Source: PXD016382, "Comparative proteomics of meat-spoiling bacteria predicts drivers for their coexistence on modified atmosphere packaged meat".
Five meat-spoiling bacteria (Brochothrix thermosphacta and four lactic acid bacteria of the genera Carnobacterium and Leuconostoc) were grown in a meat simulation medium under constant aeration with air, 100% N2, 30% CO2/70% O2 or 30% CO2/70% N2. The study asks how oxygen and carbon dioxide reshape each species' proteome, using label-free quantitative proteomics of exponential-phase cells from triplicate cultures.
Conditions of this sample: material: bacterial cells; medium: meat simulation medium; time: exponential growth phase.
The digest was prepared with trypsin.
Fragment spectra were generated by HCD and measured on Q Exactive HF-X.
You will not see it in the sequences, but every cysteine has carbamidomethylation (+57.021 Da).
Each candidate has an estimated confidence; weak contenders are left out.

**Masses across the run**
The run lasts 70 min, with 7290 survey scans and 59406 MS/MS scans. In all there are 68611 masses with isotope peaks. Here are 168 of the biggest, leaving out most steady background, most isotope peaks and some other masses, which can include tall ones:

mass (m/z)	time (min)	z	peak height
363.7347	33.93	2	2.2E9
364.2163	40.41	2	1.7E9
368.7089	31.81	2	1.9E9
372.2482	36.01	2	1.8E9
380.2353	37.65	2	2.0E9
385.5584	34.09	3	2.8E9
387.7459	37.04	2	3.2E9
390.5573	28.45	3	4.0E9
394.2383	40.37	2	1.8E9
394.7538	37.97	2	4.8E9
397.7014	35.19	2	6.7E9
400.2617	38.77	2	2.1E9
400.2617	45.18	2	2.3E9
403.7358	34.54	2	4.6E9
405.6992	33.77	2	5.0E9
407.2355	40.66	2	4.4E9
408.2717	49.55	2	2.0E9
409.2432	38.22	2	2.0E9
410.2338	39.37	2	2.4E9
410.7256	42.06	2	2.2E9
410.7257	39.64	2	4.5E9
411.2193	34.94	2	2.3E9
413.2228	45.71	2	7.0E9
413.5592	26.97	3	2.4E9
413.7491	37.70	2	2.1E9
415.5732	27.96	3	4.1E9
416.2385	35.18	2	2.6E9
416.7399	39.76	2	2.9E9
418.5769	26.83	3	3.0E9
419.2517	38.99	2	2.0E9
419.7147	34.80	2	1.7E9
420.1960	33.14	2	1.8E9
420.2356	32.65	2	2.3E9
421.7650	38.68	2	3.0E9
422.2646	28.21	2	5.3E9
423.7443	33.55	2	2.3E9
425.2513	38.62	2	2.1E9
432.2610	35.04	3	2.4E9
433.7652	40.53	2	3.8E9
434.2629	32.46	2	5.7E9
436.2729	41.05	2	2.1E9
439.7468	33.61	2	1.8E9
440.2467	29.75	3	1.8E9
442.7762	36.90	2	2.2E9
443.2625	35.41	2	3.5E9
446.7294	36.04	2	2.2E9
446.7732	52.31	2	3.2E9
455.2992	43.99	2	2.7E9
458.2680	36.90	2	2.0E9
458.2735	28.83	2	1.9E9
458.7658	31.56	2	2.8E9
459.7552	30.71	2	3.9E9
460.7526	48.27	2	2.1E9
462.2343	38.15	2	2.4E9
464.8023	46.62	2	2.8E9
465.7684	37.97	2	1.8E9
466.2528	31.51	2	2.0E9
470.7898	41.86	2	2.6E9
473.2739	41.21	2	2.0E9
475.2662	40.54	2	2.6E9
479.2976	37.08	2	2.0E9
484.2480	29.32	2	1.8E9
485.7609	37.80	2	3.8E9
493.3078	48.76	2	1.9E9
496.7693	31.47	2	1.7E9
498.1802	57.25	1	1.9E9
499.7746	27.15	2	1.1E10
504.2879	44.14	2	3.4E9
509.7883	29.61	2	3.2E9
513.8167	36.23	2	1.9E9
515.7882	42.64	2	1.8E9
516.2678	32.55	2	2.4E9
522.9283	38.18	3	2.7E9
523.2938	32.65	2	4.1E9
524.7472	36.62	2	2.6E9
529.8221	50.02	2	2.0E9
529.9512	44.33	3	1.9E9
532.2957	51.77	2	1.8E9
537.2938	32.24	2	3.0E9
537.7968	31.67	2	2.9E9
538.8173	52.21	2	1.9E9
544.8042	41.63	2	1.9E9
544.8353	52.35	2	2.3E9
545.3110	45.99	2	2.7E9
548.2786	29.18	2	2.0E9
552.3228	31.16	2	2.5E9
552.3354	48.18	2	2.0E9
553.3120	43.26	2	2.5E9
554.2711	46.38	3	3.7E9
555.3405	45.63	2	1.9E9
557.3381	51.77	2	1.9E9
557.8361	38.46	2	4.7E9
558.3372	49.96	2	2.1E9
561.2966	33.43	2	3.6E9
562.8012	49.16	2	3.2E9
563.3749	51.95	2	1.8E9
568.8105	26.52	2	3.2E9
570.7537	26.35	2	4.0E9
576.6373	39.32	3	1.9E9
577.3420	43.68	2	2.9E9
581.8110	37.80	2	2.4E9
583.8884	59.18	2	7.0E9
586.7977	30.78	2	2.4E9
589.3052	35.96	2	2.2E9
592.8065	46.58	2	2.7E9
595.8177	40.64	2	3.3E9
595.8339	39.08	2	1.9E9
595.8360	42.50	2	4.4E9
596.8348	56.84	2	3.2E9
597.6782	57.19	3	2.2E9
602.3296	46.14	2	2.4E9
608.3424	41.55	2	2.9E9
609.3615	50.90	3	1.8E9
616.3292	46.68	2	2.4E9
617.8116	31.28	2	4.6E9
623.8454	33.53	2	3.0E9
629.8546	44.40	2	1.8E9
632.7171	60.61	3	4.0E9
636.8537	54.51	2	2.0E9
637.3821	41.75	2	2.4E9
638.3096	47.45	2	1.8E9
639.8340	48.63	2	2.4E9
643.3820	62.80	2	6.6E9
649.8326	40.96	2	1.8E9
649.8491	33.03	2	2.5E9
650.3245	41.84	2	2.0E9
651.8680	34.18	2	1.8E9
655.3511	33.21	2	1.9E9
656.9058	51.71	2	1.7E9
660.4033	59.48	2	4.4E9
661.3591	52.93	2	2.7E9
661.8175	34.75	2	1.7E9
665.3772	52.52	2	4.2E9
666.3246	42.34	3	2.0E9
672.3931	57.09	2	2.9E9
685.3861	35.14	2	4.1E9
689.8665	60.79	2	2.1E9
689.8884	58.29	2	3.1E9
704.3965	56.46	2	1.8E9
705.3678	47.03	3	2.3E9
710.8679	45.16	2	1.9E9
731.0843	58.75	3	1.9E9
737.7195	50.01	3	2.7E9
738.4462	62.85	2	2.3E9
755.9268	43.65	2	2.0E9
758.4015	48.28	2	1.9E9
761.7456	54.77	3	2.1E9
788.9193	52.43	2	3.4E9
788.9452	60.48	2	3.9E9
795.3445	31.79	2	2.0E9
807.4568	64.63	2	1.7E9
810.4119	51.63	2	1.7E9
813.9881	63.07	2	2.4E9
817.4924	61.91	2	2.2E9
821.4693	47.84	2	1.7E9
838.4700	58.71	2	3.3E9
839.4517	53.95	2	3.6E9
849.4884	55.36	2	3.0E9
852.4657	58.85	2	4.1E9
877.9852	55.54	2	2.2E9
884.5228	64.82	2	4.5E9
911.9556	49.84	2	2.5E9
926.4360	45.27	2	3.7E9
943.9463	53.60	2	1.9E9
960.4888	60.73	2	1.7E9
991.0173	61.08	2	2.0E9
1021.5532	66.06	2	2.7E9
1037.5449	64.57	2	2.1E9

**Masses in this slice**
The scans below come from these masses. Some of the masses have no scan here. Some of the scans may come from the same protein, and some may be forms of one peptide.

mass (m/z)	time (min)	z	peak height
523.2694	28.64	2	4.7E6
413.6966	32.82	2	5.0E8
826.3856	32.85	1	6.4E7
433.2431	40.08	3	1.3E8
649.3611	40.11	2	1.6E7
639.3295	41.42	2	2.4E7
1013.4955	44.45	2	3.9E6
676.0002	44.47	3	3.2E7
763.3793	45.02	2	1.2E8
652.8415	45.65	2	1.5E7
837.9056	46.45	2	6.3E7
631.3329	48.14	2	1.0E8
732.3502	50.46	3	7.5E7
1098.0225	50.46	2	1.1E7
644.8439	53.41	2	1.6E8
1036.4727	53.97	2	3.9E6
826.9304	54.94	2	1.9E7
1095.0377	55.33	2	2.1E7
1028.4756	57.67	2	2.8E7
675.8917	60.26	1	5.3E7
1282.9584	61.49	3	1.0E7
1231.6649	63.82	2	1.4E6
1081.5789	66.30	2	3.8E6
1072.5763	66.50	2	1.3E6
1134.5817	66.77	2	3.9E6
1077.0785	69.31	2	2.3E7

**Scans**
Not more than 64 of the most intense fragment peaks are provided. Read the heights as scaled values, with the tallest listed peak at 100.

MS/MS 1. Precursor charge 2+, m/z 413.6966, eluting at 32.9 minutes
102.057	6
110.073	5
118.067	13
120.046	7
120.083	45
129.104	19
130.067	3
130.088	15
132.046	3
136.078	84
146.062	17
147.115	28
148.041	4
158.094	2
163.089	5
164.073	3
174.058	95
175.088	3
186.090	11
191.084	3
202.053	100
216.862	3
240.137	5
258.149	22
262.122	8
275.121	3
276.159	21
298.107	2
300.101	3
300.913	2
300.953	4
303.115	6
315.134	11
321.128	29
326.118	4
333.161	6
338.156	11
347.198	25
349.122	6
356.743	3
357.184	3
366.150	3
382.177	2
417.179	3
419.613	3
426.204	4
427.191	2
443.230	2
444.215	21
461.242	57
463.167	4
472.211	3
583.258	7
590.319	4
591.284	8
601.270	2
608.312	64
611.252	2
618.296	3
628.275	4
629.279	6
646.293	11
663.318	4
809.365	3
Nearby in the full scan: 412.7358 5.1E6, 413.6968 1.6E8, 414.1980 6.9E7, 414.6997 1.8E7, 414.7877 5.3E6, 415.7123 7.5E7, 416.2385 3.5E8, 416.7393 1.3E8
Ranking:
1. FGQM[Oxidation]AEK (very likely)
Ion assignments: imm. F = 120.083, y1-NH3 = 130.088, y1 = 147.115, y2-H2O = 258.149, y2 = 276.159, b3 = 333.161, y3 = 347.198, b4-NH3 = 463.167

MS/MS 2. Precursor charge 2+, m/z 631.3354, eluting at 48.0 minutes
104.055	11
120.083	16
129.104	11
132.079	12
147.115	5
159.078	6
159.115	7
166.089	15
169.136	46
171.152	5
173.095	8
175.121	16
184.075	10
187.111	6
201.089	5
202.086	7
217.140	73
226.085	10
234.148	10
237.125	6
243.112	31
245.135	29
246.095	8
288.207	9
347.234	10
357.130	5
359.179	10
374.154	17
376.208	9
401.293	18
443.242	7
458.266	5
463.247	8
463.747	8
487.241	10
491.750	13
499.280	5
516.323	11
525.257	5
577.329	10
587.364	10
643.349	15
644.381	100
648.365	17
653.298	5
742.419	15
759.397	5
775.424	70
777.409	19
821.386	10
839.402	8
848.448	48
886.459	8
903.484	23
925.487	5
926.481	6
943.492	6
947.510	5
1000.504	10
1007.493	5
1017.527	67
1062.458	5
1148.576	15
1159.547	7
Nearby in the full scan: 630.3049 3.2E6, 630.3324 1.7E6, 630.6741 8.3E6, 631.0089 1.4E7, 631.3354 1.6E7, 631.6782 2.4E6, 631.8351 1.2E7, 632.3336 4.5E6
Ranking:
1. IMNQMGADILR (near certain)
Ion assignments: imm. M = 104.055, y1 = 175.121, a2 = 217.140, internal NQ = 243.112, b2 = 245.135, internal MN = 246.095, y2 = 288.207, b3 = 359.179, internal MNQ = 374.154, y3 = 401.293, y8-H2O++ = 443.242, b4 = 487.241, y4 = 516.323, y5 = 587.364, y6 = 644.381, y7 = 775.424, y8-NH3 = 886.459, y8 = 903.484, y9-NH3 = 1000.504, y9 = 1017.527, y10 = 1148.576
Probable second peptide in the scan: ANKTDLVNSVAEATELSK (3+, m/z 630.67): y1 = 147.115, y2 = 234.148, y3 = 347.234, y5 = 577.329, b6 = 643.349, y6 = 648.365, b7 = 742.419, y7 = 777.409, y8 = 848.448, b9 = 943.492

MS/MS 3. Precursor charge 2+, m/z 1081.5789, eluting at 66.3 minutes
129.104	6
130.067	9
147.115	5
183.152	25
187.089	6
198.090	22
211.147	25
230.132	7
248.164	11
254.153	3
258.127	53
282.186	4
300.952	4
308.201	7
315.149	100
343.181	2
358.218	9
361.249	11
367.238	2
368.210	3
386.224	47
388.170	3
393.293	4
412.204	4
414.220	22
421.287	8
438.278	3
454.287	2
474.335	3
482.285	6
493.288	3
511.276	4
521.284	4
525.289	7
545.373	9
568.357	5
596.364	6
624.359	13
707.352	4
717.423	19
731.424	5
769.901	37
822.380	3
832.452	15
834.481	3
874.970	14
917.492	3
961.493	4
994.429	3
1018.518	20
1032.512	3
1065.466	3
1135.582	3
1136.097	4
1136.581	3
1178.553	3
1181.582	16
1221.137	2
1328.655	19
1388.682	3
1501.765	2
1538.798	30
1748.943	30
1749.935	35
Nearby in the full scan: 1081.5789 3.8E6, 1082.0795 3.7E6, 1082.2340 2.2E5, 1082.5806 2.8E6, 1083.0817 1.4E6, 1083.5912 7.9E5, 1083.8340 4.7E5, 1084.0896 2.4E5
Ranking:
1. AWGVPLPIFYGEN[Deamidated]GDAIITK (near certain)
Ion assignments: y1-H2O = 129.104, y1 = 147.115, internal PL-CO = 183.152, internal PL = 211.147, a2 = 230.132, y2 = 248.164, internal GVP = 254.153, b2 = 258.127, internal PLP = 308.201, b3 = 315.149, internal WGV = 343.181, internal PIF = 358.218, y3 = 361.249, internal GVPL = 367.238, a4 = 386.224, b4 = 414.220, internal PLPI = 421.287, y4 = 474.335, b5 = 511.276, internal PIFY = 521.284, y5 = 545.373, internal PLPIF = 568.357, a6 = 596.364, b6 = 624.359, internal PIFYGE = 707.352, y7 = 717.423, internal PLPIFY = 731.424, y14++ = 769.901, y8 = 832.452, y16++ = 874.970, y9 = 961.493, y10 = 1018.518, y11 = 1181.582, y12 = 1328.655, y14 = 1538.798, y16 = 1748.943, y16 iso1 = 1749.935

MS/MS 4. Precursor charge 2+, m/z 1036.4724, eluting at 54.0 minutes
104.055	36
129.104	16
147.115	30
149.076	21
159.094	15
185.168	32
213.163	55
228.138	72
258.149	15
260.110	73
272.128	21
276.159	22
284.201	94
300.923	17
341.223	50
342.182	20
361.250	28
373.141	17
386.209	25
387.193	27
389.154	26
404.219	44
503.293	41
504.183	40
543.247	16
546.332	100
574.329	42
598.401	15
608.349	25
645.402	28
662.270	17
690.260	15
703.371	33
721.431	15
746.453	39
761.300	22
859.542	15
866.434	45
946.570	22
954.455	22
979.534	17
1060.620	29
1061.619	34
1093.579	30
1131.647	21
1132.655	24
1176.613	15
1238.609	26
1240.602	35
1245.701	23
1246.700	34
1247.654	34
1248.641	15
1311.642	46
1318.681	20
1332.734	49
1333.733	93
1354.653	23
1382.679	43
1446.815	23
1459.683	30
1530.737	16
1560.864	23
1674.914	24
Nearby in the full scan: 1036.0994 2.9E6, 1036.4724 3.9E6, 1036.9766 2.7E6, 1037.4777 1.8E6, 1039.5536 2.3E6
Ranking:
1. MQEDWAAM[Oxidation]NLYEAVQEK (near certain)
Ion assignments: imm. M = 104.055, y1-H2O = 129.104, y1 = 147.115, imm. W = 159.094, y2-H2O = 258.149, b2 = 260.110, y2 = 276.159, internal QED = 373.141, y3-H2O = 386.209, y3-NH3 = 387.193, b3 = 389.154, y3 = 404.219, y4 = 503.293, b4 = 504.183, y5 = 574.329, a5 = 662.270, b5 = 690.260, y6 = 703.371, b6 = 761.300, y7 = 866.434, y10 = 1240.602, y11 = 1311.642, y12-CH4SO = 1318.681, y12 = 1382.679
Probable second peptide in the scan: LVALNNLSNANSLTVGQTLK (2+, m/z 1035.60): b2 = 213.163, b3 = 284.201, y3 = 361.250, y5 = 546.332, y6 = 645.402, y7 = 746.453, y9 = 946.570, y10 = 1060.620, y11 = 1131.647, y12 = 1245.701, y13 = 1332.734

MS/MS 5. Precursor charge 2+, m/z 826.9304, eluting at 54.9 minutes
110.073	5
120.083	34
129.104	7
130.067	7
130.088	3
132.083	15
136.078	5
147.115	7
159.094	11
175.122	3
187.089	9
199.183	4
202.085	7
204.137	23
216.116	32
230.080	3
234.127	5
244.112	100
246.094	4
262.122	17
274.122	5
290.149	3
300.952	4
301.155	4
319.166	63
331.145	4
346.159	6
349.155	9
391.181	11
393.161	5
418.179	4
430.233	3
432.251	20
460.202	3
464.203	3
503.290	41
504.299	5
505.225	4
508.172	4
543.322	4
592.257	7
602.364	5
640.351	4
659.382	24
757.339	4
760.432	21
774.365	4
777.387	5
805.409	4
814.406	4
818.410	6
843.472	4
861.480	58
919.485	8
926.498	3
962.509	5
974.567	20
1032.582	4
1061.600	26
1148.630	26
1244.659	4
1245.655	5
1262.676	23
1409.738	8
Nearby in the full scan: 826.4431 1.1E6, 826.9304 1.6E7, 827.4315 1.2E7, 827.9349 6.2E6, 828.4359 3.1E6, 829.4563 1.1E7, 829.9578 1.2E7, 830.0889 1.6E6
Ranking:
1. GWFNSSITTGVAIN[Deamidated]GK (near certain)
Ion assignments: imm. F = 120.083, y1-H2O = 129.104, y1-NH3 = 130.088, y1 = 147.115, imm. W = 159.094, internal NS = 202.085, y2 = 204.137, a2 = 216.116, internal FN-CO = 234.127, b2 = 244.112, internal FN = 262.122, y3-H2O = 301.155, y3 = 319.166, internal FNS-H2O = 331.145, internal FNS = 349.155, b3 = 391.181, y4 = 432.251, y5 = 503.290, b4 = 505.225, b5 = 592.257, y6 = 602.364, y7 = 659.382, y8 = 760.432, b7-H2O = 774.365, precursor-NH3++ = 818.410, y9-H2O = 843.472, y9 = 861.480, y10 = 974.567, y11 = 1061.600, y12 = 1148.630, y13-H2O = 1244.659, y13-NH3 = 1245.655, y13 = 1262.676, y14 = 1409.738

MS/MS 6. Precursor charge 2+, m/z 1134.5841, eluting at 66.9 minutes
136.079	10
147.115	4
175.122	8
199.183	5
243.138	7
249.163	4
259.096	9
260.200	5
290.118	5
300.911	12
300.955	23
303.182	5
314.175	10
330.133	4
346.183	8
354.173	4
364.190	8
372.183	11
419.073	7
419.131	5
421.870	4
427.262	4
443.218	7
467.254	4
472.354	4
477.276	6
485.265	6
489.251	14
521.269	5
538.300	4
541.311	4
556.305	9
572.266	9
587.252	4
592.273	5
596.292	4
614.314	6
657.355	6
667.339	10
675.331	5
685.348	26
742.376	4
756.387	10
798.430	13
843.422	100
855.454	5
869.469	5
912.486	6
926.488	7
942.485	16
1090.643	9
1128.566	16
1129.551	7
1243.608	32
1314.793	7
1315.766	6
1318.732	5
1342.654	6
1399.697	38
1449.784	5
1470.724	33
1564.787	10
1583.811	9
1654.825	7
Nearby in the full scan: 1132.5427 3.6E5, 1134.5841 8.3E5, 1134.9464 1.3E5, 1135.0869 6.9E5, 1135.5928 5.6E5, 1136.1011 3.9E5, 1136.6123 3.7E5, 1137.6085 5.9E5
Ranking:
1. EEILEAIAGVDWVPAWGEQR (near certain)
Ion assignments: y1 = 175.122, internal EI = 243.138, b2 = 259.096, y2 = 303.182, internal LEA = 314.175, b3-H2O = 354.173, b3 = 372.183, internal ILEA = 427.262, b4-H2O = 467.254, b4 = 485.265, y4 = 489.251, b5-H2O = 596.292, b5 = 614.314, a6 = 657.355, b6-H2O = 667.339, y5 = 675.331, b6 = 685.348, b7 = 798.430, y7 = 843.422, b8 = 869.469, b9 = 926.488, y8 = 942.485, y9 = 1128.566, y10 = 1243.608, y11 = 1342.654, y12 = 1399.697, y13 = 1470.724, y14 = 1583.811, y15 = 1654.825

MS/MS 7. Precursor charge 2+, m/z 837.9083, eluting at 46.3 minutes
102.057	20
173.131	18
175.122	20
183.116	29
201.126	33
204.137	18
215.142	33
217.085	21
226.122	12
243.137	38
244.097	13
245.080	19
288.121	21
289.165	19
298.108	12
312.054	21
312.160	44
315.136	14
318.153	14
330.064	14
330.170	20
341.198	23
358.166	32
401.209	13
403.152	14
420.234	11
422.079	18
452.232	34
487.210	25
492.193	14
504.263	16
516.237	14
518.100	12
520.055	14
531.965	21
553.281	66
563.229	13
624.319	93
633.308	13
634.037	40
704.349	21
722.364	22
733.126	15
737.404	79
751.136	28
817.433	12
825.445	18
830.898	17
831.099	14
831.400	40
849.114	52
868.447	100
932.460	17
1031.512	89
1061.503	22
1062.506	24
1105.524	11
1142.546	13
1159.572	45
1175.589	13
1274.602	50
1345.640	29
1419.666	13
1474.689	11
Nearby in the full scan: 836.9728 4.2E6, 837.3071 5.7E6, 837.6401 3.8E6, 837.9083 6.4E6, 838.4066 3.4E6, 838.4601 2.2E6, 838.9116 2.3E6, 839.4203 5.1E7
Ranking:
1. LSEADQYMLATYNR (near certain)
Ion assignments: imm. E = 102.057, a2 = 173.131, y1 = 175.122, b2-H2O = 183.116, b2 = 201.126, internal SE = 217.085, internal DQ = 244.097, internal SEA = 288.121, y2 = 289.165, b3-H2O = 312.160, internal ADQ = 315.136, b3 = 330.170, b4 = 401.209, internal SEAD = 403.152, y3 = 452.232, b5 = 516.237, y4 = 553.281, y5 = 624.319, y6 = 737.404, y7 = 868.447, y8 = 1031.512, y9-NH3 = 1142.546, y9 = 1159.572, y10 = 1274.602, y11 = 1345.640, y12 = 1474.689

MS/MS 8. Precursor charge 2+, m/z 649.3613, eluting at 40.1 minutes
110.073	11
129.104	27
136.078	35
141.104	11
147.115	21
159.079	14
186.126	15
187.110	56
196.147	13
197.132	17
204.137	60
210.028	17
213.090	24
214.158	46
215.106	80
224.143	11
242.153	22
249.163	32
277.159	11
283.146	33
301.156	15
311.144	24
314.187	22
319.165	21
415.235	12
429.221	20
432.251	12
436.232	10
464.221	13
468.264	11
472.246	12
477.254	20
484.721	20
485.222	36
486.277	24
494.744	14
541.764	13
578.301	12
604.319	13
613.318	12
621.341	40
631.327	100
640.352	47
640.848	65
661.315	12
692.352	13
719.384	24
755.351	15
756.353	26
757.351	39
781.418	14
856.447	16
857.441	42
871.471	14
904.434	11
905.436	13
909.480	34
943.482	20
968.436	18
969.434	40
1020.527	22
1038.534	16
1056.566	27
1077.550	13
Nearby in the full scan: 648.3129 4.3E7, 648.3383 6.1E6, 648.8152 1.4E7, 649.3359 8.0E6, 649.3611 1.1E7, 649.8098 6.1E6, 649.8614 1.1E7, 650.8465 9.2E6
Ranking:
1. QILSHGMVLDGK (near certain)
Ion assignments: imm. H = 110.073, y1-H2O = 129.104, y1 = 147.115, y2-H2O = 186.126, y2-NH3 = 187.110, y2 = 204.137, a2 = 214.158, b2-H2O = 224.143, b2 = 242.153, y3-H2O = 301.156, y3 = 319.165, y4 = 432.251, y9++ = 472.246, precursor-H2O++ = 640.352, precursor-NH3++ = 640.848, y7 = 719.384, y8 = 856.447, y9 = 943.482, y10 = 1056.566, b10-NH3 = 1077.550

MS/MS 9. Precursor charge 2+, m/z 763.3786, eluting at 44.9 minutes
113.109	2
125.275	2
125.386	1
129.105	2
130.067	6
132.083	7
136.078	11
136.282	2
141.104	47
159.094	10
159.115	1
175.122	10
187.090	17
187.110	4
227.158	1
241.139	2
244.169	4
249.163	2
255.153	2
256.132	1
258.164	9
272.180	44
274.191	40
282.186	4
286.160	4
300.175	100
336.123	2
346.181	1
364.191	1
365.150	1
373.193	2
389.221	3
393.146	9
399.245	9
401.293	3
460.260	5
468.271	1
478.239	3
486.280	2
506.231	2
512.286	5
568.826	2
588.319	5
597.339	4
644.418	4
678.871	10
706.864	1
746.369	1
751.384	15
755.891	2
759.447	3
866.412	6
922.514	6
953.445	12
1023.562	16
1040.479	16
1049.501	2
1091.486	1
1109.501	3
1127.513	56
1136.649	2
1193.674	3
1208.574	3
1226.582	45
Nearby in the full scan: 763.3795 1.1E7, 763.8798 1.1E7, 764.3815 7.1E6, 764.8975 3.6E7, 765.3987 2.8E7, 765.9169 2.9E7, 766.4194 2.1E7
Ranking:
1. LWVSSSDYQADVR (near certain)
Ion assignments: imm. Y = 136.078, imm. W = 159.094, internal VS-CO = 159.115, y1 = 175.122, internal VS = 187.110, internal WV-CO = 258.164, a2 = 272.180, y2 = 274.191, internal WV = 286.160, b2 = 300.175, internal WVS = 373.193, y3 = 389.221, b3 = 399.245, y4 = 460.260, b4-H2O = 468.271, b4 = 486.280, y5 = 588.319, y6 = 751.384, y7 = 866.412, y8 = 953.445, y9 = 1040.479, y10-H2O = 1109.501, y10 = 1127.513, y11-H2O = 1208.574, y11 = 1226.582

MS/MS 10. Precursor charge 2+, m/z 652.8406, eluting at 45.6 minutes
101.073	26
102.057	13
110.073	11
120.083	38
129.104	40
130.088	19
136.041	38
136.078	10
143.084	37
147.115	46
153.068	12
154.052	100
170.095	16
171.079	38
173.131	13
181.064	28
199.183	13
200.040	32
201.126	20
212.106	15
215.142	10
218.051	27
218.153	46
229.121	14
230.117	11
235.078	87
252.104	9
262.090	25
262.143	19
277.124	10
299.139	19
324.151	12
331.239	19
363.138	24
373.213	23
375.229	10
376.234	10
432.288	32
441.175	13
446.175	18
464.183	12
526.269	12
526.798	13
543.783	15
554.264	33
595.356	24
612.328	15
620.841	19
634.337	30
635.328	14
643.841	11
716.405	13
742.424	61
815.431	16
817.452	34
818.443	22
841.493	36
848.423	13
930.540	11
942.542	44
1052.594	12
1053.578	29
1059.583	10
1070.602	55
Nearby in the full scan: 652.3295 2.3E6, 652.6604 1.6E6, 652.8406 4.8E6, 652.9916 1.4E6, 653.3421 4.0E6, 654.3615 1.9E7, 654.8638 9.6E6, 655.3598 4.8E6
Ranking:
1. SM[Oxidation]QTVFYTIAK (near certain)
Ion assignments: imm. Q = 101.073, imm. F = 120.083, y1-H2O = 129.104, y1-NH3 = 130.088, imm. Y = 136.078, y1 = 147.115, b2-CH4SO = 171.079, y2-NH3 = 201.126, internal QT-H2O = 212.106, internal TI = 215.142, y2 = 218.153, internal QT = 230.117, b2 = 235.078, b3-CH4SO = 299.139, y3 = 331.239, b3 = 363.138, y4 = 432.288, b4-H2O = 446.175, b4 = 464.183, y9-H2O++ = 526.798, y5 = 595.356, precursor-CH4SO++ = 620.841, precursor-H2O++ = 643.841, y6 = 742.424, y7 = 841.493, y8 = 942.542, y9-H2O = 1052.594, y9-NH3 = 1053.578, y9 = 1070.602

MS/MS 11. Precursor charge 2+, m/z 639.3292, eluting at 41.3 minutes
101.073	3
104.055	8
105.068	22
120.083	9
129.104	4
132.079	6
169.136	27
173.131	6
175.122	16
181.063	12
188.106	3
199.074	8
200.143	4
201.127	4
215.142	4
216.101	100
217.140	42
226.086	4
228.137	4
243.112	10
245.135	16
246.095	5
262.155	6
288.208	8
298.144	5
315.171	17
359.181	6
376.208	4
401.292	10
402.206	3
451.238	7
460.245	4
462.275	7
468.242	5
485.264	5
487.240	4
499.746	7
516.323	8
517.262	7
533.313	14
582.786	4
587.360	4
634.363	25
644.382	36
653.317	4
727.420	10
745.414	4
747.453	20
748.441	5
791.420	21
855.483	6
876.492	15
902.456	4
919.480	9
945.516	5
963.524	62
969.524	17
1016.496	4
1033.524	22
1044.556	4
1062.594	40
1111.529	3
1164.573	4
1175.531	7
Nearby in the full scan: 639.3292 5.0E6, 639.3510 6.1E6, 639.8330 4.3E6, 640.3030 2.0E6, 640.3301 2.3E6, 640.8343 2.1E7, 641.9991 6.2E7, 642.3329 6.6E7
Compared with scan 2, this peptide measures about 15.99 Da heavier. Recurring here: that scan's b3, b4, y1, y2, y3, y4, y5 and y6. Moved by the same mass: that scan's y7 to 791.420, y8 to 919.480, y9 to 1033.524, y10 to 1164.573.
Ranking:
1. IMNQM[Oxidation]GADILR (near certain)
Ion assignments: imm. Q = 101.073, imm. M = 104.055, y1 = 175.122, a2 = 217.140, b2 = 245.135, y2 = 288.208, b3 = 359.181, y3 = 401.292, y8-H2O++ = 451.238, y8++ = 460.245, y9-CH4SO++ = 485.264, b4 = 487.240, y4 = 516.323, y9++ = 517.262, y10++ = 582.786, y5 = 587.360, y6 = 644.382, y7-CH4SO = 727.420, y7 = 791.420, y8-CH4SO = 855.483, y8-NH3 = 902.456, y8 = 919.480, y9-CH4SO = 969.524, y9-NH3 = 1016.496, y9 = 1033.524, y10 = 1164.573

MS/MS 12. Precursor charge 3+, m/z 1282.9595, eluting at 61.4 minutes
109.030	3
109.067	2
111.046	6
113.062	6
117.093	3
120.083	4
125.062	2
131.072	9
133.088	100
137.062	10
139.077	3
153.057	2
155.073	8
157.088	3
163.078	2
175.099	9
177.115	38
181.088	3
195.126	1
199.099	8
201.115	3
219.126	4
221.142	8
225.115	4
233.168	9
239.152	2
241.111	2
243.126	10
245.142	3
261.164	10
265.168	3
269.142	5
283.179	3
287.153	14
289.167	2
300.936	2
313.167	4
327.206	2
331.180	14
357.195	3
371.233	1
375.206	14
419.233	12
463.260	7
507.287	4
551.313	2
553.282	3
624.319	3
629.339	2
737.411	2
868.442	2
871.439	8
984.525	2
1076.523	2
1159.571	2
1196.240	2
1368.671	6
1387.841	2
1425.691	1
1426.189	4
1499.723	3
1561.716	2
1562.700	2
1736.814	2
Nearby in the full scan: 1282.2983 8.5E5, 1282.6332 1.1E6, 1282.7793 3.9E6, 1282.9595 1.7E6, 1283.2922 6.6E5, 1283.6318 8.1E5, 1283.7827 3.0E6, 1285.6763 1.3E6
Ranking:
1. FLLGNTSDFNPTTDAVAYDKLSEADQYMLATYNR with an M+2 precursor (toss-up)
2. FLLGNTSDFN[Deamidated]PTTDAVAYDKLSEADQYMLATYNR with an M+1 precursor (long shot)
3. FLLGN[Deamidated]TSDFNPTTDAVAYDKLSEADQYMLATYNR with an M+1 precursor (long shot)
Ion assignments (first sequence): imm. F = 120.083, a2 = 233.168, b2 = 261.164, y2 = 289.167, y4 = 553.282, y5 = 624.319, b6-NH3 = 629.339, y6 = 737.411, y7 = 868.442, y18++ = 1076.523, y9 = 1159.571, y24++ = 1368.671, y25++ = 1425.691, y25++ iso1 = 1426.189, y13 = 1561.716

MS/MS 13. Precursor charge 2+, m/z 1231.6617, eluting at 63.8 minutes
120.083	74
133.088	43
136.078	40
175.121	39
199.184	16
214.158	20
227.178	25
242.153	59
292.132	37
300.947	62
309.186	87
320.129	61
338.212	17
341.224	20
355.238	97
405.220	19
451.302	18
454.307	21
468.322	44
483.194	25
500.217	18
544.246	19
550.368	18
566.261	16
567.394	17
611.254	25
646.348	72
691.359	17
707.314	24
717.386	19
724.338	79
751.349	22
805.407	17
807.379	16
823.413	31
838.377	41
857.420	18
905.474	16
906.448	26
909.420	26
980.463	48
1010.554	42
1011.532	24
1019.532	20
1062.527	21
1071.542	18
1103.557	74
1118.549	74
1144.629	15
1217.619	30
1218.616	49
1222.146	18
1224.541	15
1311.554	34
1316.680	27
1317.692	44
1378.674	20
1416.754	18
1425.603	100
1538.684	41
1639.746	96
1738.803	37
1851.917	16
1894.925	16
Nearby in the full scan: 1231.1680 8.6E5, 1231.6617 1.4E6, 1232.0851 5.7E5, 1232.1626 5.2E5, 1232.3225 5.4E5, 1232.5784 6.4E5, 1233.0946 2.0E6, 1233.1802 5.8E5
Ranking:
1. QLLIVSDFEVVVGTENAPETATK with an M+2 precursor (very likely)
Ion assignments: imm. F = 120.083, a2 = 214.158, b2 = 242.153, b3-NH3 = 338.212, b3 = 355.238, b4-NH3 = 451.302, b4 = 468.322, b5-NH3 = 550.368, b5 = 567.394, y6 = 646.348, y7 = 717.386, y11 = 1118.549, b10 = 1144.629, y12 = 1217.619, y12 iso1 = 1218.616, precursor-NH3++ = 1222.146, y13 = 1316.680, y13 iso1 = 1317.692

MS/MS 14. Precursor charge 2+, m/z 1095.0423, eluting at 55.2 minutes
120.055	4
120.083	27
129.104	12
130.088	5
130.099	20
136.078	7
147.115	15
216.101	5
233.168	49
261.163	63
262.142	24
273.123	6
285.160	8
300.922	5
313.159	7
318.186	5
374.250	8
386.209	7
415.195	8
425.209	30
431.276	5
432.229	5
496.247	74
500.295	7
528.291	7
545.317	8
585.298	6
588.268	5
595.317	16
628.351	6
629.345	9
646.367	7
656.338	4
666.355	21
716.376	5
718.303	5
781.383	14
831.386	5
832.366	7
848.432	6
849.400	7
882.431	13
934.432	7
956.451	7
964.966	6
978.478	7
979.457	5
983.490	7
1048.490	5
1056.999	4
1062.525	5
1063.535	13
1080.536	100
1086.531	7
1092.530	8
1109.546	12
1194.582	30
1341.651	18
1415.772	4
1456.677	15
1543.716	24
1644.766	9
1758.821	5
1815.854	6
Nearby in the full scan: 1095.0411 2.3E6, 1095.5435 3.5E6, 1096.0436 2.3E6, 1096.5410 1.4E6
Ranking:
1. FLLGNTSDFNPTTDAVAYDK (near certain)
Ion assignments: imm. F = 120.083, y1-H2O = 129.104, y1-NH3 = 130.088, imm. Y = 136.078, y1 = 147.115, internal NT = 216.101, a2 = 233.168, b2 = 261.163, y2 = 262.142, internal GNT = 273.123, internal LGN = 285.160, b3 = 374.250, internal LGNT = 386.209, y3 = 425.209, b4 = 431.276, y4 = 496.247, b5-NH3 = 528.291, b5 = 545.317, internal PTTDAV = 585.298, y5 = 595.317, b6-H2O = 628.351, b6-NH3 = 629.345, b6 = 646.367, y6 = 666.355, b7-NH3 = 716.376, y7 = 781.383, b8 = 848.432, y8 = 882.431, y18-NH3++ = 956.451, y18++ = 964.966, b9-NH3 = 978.478, y9 = 983.490, y10-H2O = 1062.525, y10 = 1080.536, precursor-NH3++ = 1086.531, b10 = 1109.546, y11 = 1194.582, y12 = 1341.651, y13 = 1456.677, y14 = 1543.716, y15 = 1644.766, y16 = 1758.821

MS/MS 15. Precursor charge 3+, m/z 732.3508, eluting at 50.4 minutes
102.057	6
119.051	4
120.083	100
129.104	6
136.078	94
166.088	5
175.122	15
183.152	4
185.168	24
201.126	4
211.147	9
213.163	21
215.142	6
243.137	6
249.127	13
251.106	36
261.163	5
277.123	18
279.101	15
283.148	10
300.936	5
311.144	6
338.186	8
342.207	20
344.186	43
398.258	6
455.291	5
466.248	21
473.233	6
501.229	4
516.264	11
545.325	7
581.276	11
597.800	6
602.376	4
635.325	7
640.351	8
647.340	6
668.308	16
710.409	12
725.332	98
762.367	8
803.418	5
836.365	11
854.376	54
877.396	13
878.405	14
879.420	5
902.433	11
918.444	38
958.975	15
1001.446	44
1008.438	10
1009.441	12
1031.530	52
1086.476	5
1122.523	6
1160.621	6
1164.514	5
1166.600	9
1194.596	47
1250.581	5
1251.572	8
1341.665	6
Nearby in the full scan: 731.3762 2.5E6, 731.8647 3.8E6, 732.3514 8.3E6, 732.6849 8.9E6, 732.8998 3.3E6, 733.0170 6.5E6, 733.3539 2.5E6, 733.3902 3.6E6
Ranking:
1. DYLSRPADLYFEGSDQYR (near certain)
Ion assignments: imm. E = 102.057, imm. F = 120.083, imm. Y = 136.078, y1 = 175.122, internal LS = 201.126, internal FE-CO = 249.127, a2 = 251.106, internal FE = 277.123, b2 = 279.101, internal YF-CO = 283.148, internal YF = 311.144, y2 = 338.186, y3 = 466.248, y8++ = 501.229, b9++ = 516.264, y4 = 581.276, b10++ = 597.800, b5 = 635.325, y5 = 668.308, y6 = 725.332, b7 = 803.418, y7-H2O = 836.365, y7 = 854.376, y15++ = 902.433, b8 = 918.444, y16++ = 958.975, y8 = 1001.446, b9 = 1031.530, y9 = 1164.514, a10 = 1166.600, b10 = 1194.596, b11 = 1341.665

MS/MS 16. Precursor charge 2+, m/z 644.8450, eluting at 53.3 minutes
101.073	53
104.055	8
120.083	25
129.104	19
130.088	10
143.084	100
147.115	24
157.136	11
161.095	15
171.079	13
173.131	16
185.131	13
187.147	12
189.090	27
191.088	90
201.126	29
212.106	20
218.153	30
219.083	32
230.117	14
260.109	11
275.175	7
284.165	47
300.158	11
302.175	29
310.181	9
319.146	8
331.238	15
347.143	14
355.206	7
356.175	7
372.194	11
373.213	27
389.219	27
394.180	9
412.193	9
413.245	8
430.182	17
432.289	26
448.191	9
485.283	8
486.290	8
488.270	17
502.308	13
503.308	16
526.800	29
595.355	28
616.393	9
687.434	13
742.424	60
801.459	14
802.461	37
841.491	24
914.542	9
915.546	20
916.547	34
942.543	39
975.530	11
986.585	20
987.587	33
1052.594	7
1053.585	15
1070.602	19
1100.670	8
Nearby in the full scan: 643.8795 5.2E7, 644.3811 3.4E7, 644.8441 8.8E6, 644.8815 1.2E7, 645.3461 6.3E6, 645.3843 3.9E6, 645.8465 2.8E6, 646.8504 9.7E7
Compared with scan 10, the neutral mass is about 15.99 Da lighter. Shared peaks include that scan's y2, y3, y4, y5, y6, y7, y8 and y9. Moved by the same mass: that scan's b2 to 219.083, b3 to 347.143, b4 to 448.191.
Ranking:
1. SMQTVFYTIAK (near certain)
Ion assignments: imm. Q = 101.073, imm. M = 104.055, imm. F = 120.083, y1-H2O = 129.104, y1-NH3 = 130.088, y1 = 147.115, a2 = 191.088, y2-NH3 = 201.126, y2 = 218.153, b2 = 219.083, a3 = 319.146, y3 = 331.238, b3 = 347.143, internal FYT-H2O = 394.180, internal FYT = 412.193, b4-H2O = 430.182, y4 = 432.289, b4 = 448.191, y9-H2O++ = 526.800, y5 = 595.355, y6 = 742.424, y7 = 841.491, y8 = 942.543, y9-H2O = 1052.594, y9-NH3 = 1053.585, y9 = 1070.602
Probable second peptide in the scan: TSLAIDAIINQK (2+, m/z 643.88): b2 = 189.090, y2 = 275.175, b3 = 302.175, b4 = 373.213, y3 = 389.219, y4 = 502.308, y7 = 801.459, y8 = 914.542

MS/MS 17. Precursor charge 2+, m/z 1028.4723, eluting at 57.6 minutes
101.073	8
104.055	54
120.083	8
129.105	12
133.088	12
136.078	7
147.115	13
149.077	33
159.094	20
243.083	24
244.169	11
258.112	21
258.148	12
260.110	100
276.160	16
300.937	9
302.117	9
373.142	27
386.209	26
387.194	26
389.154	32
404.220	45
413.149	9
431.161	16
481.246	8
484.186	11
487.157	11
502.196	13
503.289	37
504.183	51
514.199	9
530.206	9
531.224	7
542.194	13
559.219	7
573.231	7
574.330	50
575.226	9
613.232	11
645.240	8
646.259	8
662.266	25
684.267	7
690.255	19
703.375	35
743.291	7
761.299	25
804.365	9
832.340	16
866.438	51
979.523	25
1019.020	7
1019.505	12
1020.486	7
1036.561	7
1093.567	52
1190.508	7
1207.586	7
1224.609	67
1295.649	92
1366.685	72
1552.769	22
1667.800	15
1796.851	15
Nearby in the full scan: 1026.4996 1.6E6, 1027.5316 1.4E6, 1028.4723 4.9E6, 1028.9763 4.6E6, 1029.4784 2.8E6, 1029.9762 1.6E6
Against scan 4, the neutral mass is about 16.00 Da lighter. The peaks in common include that scan's b6, y1, y2, y3, y4, y5, y6 and y7. Moved by the same mass: that scan's y10 to 1224.609, y11 to 1295.649, y12 to 1366.685.
Ranking:
1. MQEDWAAMNLYEAVQEK (near certain)
Ion assignments: imm. Q = 101.073, imm. M = 104.055, y1-H2O = 129.105, imm. Y = 136.078, y1 = 147.115, imm. W = 159.094, b2-NH3 = 243.083, internal QE = 258.112, y2-H2O = 258.148, b2 = 260.110, y2 = 276.160, internal DW = 302.117, internal QED = 373.142, y3-H2O = 386.209, y3-NH3 = 387.194, b3 = 389.154, y3 = 404.220, internal EDW-H2O = 413.149, internal EDW = 431.161, b4-NH3 = 487.157, y4 = 503.289, b4 = 504.183, internal QEDW = 559.219, y5 = 574.330, y6 = 703.375, b6-H2O = 743.291, b6 = 761.299, b7 = 832.340, y7 = 866.438, y8 = 979.523, y9 = 1093.567, b10 = 1190.508, y10-NH3 = 1207.586, y10 = 1224.609, y11 = 1295.649, y12 = 1366.685, y13 = 1552.769, y14 = 1667.800, y15 = 1796.851

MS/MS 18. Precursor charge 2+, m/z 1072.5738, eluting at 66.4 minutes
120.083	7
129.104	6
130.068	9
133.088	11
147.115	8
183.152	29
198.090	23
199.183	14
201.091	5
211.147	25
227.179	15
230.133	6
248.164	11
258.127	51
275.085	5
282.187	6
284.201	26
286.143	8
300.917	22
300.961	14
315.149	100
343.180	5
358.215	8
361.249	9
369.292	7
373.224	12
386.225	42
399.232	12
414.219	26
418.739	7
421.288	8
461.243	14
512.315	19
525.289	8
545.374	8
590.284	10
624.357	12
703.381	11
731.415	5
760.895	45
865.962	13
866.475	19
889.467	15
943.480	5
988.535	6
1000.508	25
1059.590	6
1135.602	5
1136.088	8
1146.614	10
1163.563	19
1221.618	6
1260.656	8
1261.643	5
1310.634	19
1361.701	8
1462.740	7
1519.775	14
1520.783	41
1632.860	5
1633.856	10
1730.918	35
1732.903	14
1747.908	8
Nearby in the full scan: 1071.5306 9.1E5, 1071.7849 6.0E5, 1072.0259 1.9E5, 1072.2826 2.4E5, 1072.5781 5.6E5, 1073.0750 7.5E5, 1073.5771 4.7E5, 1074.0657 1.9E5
Compared with scan 3, this peptide measures about 18.01 Da lighter. Recurring here: that scan's b2, b3, b4, b6, y1, y2, y3 and y5. Moved by the same mass: that scan's y9 to 943.480, y10 to 1000.508, y11 to 1163.563, y12 to 1310.634, y14 to 1520.783.
Ranking:
1. AWGVPLPIFYGEN[Ammonia-loss]GDAIITK (likely)
Ion assignments: imm. F = 120.083, y1-H2O = 129.104, y1 = 147.115, internal PL-CO = 183.152, internal II-CO = 199.183, internal PL = 211.147, internal II = 227.179, a2 = 230.133, y2 = 248.164, b2 = 258.127, b3 = 315.149, internal WGV = 343.180, internal PIF = 358.215, y3 = 361.249, a4 = 386.225, b4 = 414.219, internal PLPI = 421.288, y5 = 545.374, b6 = 624.357, y14++ = 760.895, y16++ = 865.962, y9 = 943.480, y10 = 1000.508, y11 = 1163.563, y12 = 1310.634, y14 = 1520.783, y15 = 1633.856, y16 = 1730.918

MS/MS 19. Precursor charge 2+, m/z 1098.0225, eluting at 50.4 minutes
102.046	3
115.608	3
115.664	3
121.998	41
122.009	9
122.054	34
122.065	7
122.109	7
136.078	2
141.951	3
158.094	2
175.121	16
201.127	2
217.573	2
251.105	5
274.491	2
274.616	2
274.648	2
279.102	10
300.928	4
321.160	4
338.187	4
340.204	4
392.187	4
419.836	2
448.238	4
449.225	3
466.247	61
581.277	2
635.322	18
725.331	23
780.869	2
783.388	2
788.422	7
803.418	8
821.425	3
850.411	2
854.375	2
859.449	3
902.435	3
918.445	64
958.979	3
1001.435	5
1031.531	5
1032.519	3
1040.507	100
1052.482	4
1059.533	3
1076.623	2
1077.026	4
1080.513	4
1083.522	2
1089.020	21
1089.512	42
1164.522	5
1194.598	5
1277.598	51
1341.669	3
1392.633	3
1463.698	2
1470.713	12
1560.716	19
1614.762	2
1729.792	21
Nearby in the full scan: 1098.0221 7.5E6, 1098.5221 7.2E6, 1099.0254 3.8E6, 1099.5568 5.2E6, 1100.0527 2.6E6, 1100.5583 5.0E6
The same neutral mass as scan 15, at another charge and at about the same time. The peaks in common include that scan's y2, y3, y4, y6, y7, y9, y15++ and y16++.
Ranking:
1. DYLSRPADLYFEGSDQYR (near certain)
Ion assignments: imm. Y = 136.078, y1-NH3 = 158.094, y1 = 175.121, internal LS = 201.127, a2 = 251.105, b2 = 279.102, y2-NH3 = 321.160, y2 = 338.187, b3 = 392.187, y3-H2O = 448.238, y3-NH3 = 449.225, y3 = 466.247, y4 = 581.277, b5 = 635.322, y6 = 725.331, y13++ = 780.869, b7 = 803.418, y7 = 854.375, y15++ = 902.435, b8 = 918.445, y16++ = 958.979, b9 = 1031.531, y17++ = 1040.507, precursor-H2O++ = 1089.020, precursor-NH3++ = 1089.512, y9 = 1164.522, b10 = 1194.598, y10 = 1277.598, b11 = 1341.669, y11 = 1392.633, b12 = 1470.713, y13 = 1560.716, b14 = 1614.762, b15 = 1729.792

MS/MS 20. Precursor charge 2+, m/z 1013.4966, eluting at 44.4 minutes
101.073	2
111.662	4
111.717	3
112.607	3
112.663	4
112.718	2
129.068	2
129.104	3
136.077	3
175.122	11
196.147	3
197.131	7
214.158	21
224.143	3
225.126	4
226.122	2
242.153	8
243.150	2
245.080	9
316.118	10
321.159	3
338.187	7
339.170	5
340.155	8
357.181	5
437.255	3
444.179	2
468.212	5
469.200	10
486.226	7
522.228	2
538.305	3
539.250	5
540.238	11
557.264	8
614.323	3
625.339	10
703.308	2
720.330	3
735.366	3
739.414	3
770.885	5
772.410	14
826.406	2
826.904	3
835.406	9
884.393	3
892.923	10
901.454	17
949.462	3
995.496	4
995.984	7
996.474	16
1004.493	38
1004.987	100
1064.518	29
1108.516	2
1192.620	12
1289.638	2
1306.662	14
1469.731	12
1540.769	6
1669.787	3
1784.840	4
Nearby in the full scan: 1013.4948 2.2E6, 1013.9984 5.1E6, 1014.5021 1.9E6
Ranking:
1. QIDEAYNKYEFSTVYR (near certain)
Ion assignments: a1 = 101.073, imm. Y = 136.077, y1 = 175.122, a2 = 214.158, b2-H2O = 224.143, b2-NH3 = 225.126, b2 = 242.153, internal NK = 243.150, internal DE = 245.080, internal DEA = 316.118, y2-NH3 = 321.159, y2 = 338.187, b3-H2O = 339.170, b3-NH3 = 340.155, b3 = 357.181, y3 = 437.255, b4-H2O = 468.212, b4-NH3 = 469.200, b4 = 486.226, y4 = 538.305, b5-H2O = 539.250, b5-NH3 = 540.238, b5 = 557.264, y5 = 625.339, b6-NH3 = 703.308, b6 = 720.330, y11++ = 735.366, y12++ = 770.885, y6 = 772.410, y13-H2O++ = 826.406, y13-H2O++ iso1 = 826.904, y13++ = 835.406, y14++ = 892.923, y7 = 901.454, y15++ = 949.462, precursor-H2O++ = 1004.493, precursor-NH3++ = 1004.987, y8 = 1064.518, b9-NH3 = 1108.516, y9 = 1192.620, y10-NH3 = 1289.638, y10 = 1306.662, y11 = 1469.731, y12 = 1540.769, y14 = 1784.840

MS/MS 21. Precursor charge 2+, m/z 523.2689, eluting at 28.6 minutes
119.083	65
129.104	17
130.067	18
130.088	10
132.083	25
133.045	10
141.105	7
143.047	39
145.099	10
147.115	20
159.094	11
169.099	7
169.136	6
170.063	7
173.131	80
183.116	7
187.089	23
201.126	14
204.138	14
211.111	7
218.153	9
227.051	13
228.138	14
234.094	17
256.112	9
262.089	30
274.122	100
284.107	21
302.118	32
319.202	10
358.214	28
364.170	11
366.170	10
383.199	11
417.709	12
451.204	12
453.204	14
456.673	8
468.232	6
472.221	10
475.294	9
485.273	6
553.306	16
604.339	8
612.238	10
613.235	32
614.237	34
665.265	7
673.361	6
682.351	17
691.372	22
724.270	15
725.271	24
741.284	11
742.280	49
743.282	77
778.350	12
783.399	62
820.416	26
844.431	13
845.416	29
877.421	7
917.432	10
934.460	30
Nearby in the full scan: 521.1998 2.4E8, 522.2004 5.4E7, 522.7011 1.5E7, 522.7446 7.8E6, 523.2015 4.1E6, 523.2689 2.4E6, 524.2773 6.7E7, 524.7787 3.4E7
Ranking:
1. SIGN[Deamidated]TVDPNK (toss-up)
Ion assignments: y1-H2O = 129.104, y1-NH3 = 130.088, y1 = 147.115, a2 = 173.131, b2-H2O = 183.116, b2 = 201.126, y3 = 358.214, y6 = 673.361, y8 = 845.416

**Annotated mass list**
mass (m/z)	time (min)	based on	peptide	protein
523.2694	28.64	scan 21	SIGN[Deamidated]TVDPNK (uncertain)	ileS, if the peptide is right
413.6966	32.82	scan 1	FGQM[Oxidation]AEK	ileS
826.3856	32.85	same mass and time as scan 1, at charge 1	FGQM[Oxidation]AEK	ileS
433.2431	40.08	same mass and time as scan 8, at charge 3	QILSHGMVLDGK	ileS
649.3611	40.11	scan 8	QILSHGMVLDGK	ileS
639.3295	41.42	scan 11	IMNQM[Oxidation]GADILR	ileS
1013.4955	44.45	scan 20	QIDEAYNKYEFSTVYR	ileS
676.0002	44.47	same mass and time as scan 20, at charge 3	QIDEAYNKYEFSTVYR	ileS
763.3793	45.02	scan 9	LWVSSSDYQADVR	ileS
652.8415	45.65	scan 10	SM[Oxidation]QTVFYTIAK	ileS
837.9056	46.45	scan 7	LSEADQYMLATYNR	ileS
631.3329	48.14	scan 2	IMNQMGADILR	ileS
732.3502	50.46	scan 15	DYLSRPADLYFEGSDQYR	ileS
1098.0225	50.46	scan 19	DYLSRPADLYFEGSDQYR	ileS
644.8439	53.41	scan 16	SMQTVFYTIAK	ileS
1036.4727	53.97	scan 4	MQEDWAAM[Oxidation]NLYEAVQEK	ileS
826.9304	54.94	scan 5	GWFNSSITTGVAIN[Deamidated]GK	ileS
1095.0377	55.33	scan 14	FLLGNTSDFNPTTDAVAYDK	ileS
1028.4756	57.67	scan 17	MQEDWAAMNLYEAVQEK	ileS
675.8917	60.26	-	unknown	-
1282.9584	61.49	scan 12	FLLGNTSDFNPTTDAVAYDKLSEADQYMLATYNR with an M+2 precursor (uncertain)	ileS
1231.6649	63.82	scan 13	QLLIVSDFEVVVGTENAPETATK with an M+2 precursor	ileS
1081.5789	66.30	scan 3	AWGVPLPIFYGEN[Deamidated]GDAIITK	ileS
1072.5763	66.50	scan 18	AWGVPLPIFYGEN[Ammonia-loss]GDAIITK (uncertain)	ileS, if the peptide is right
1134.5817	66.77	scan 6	EEILEAIAGVDWVPAWGEQR	ileS
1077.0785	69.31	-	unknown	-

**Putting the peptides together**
- Scans 1, 2, 3, 4, 5, 6, 7, 8, 9, 10, 11, 12, 13, 14, 15, 16, 17, 19 and 20: 15 peptides of Isoleucine--tRNA ligase (ileS, A0A1D2JR27). These scans cover residues 27-43, 167-173, 419-438, 456-475, 541-574, 579-590, 607-630, 652-685, 689-704, 738-748 and 850-872 of its 926 residues. Scans 18 and 21 may belong here too.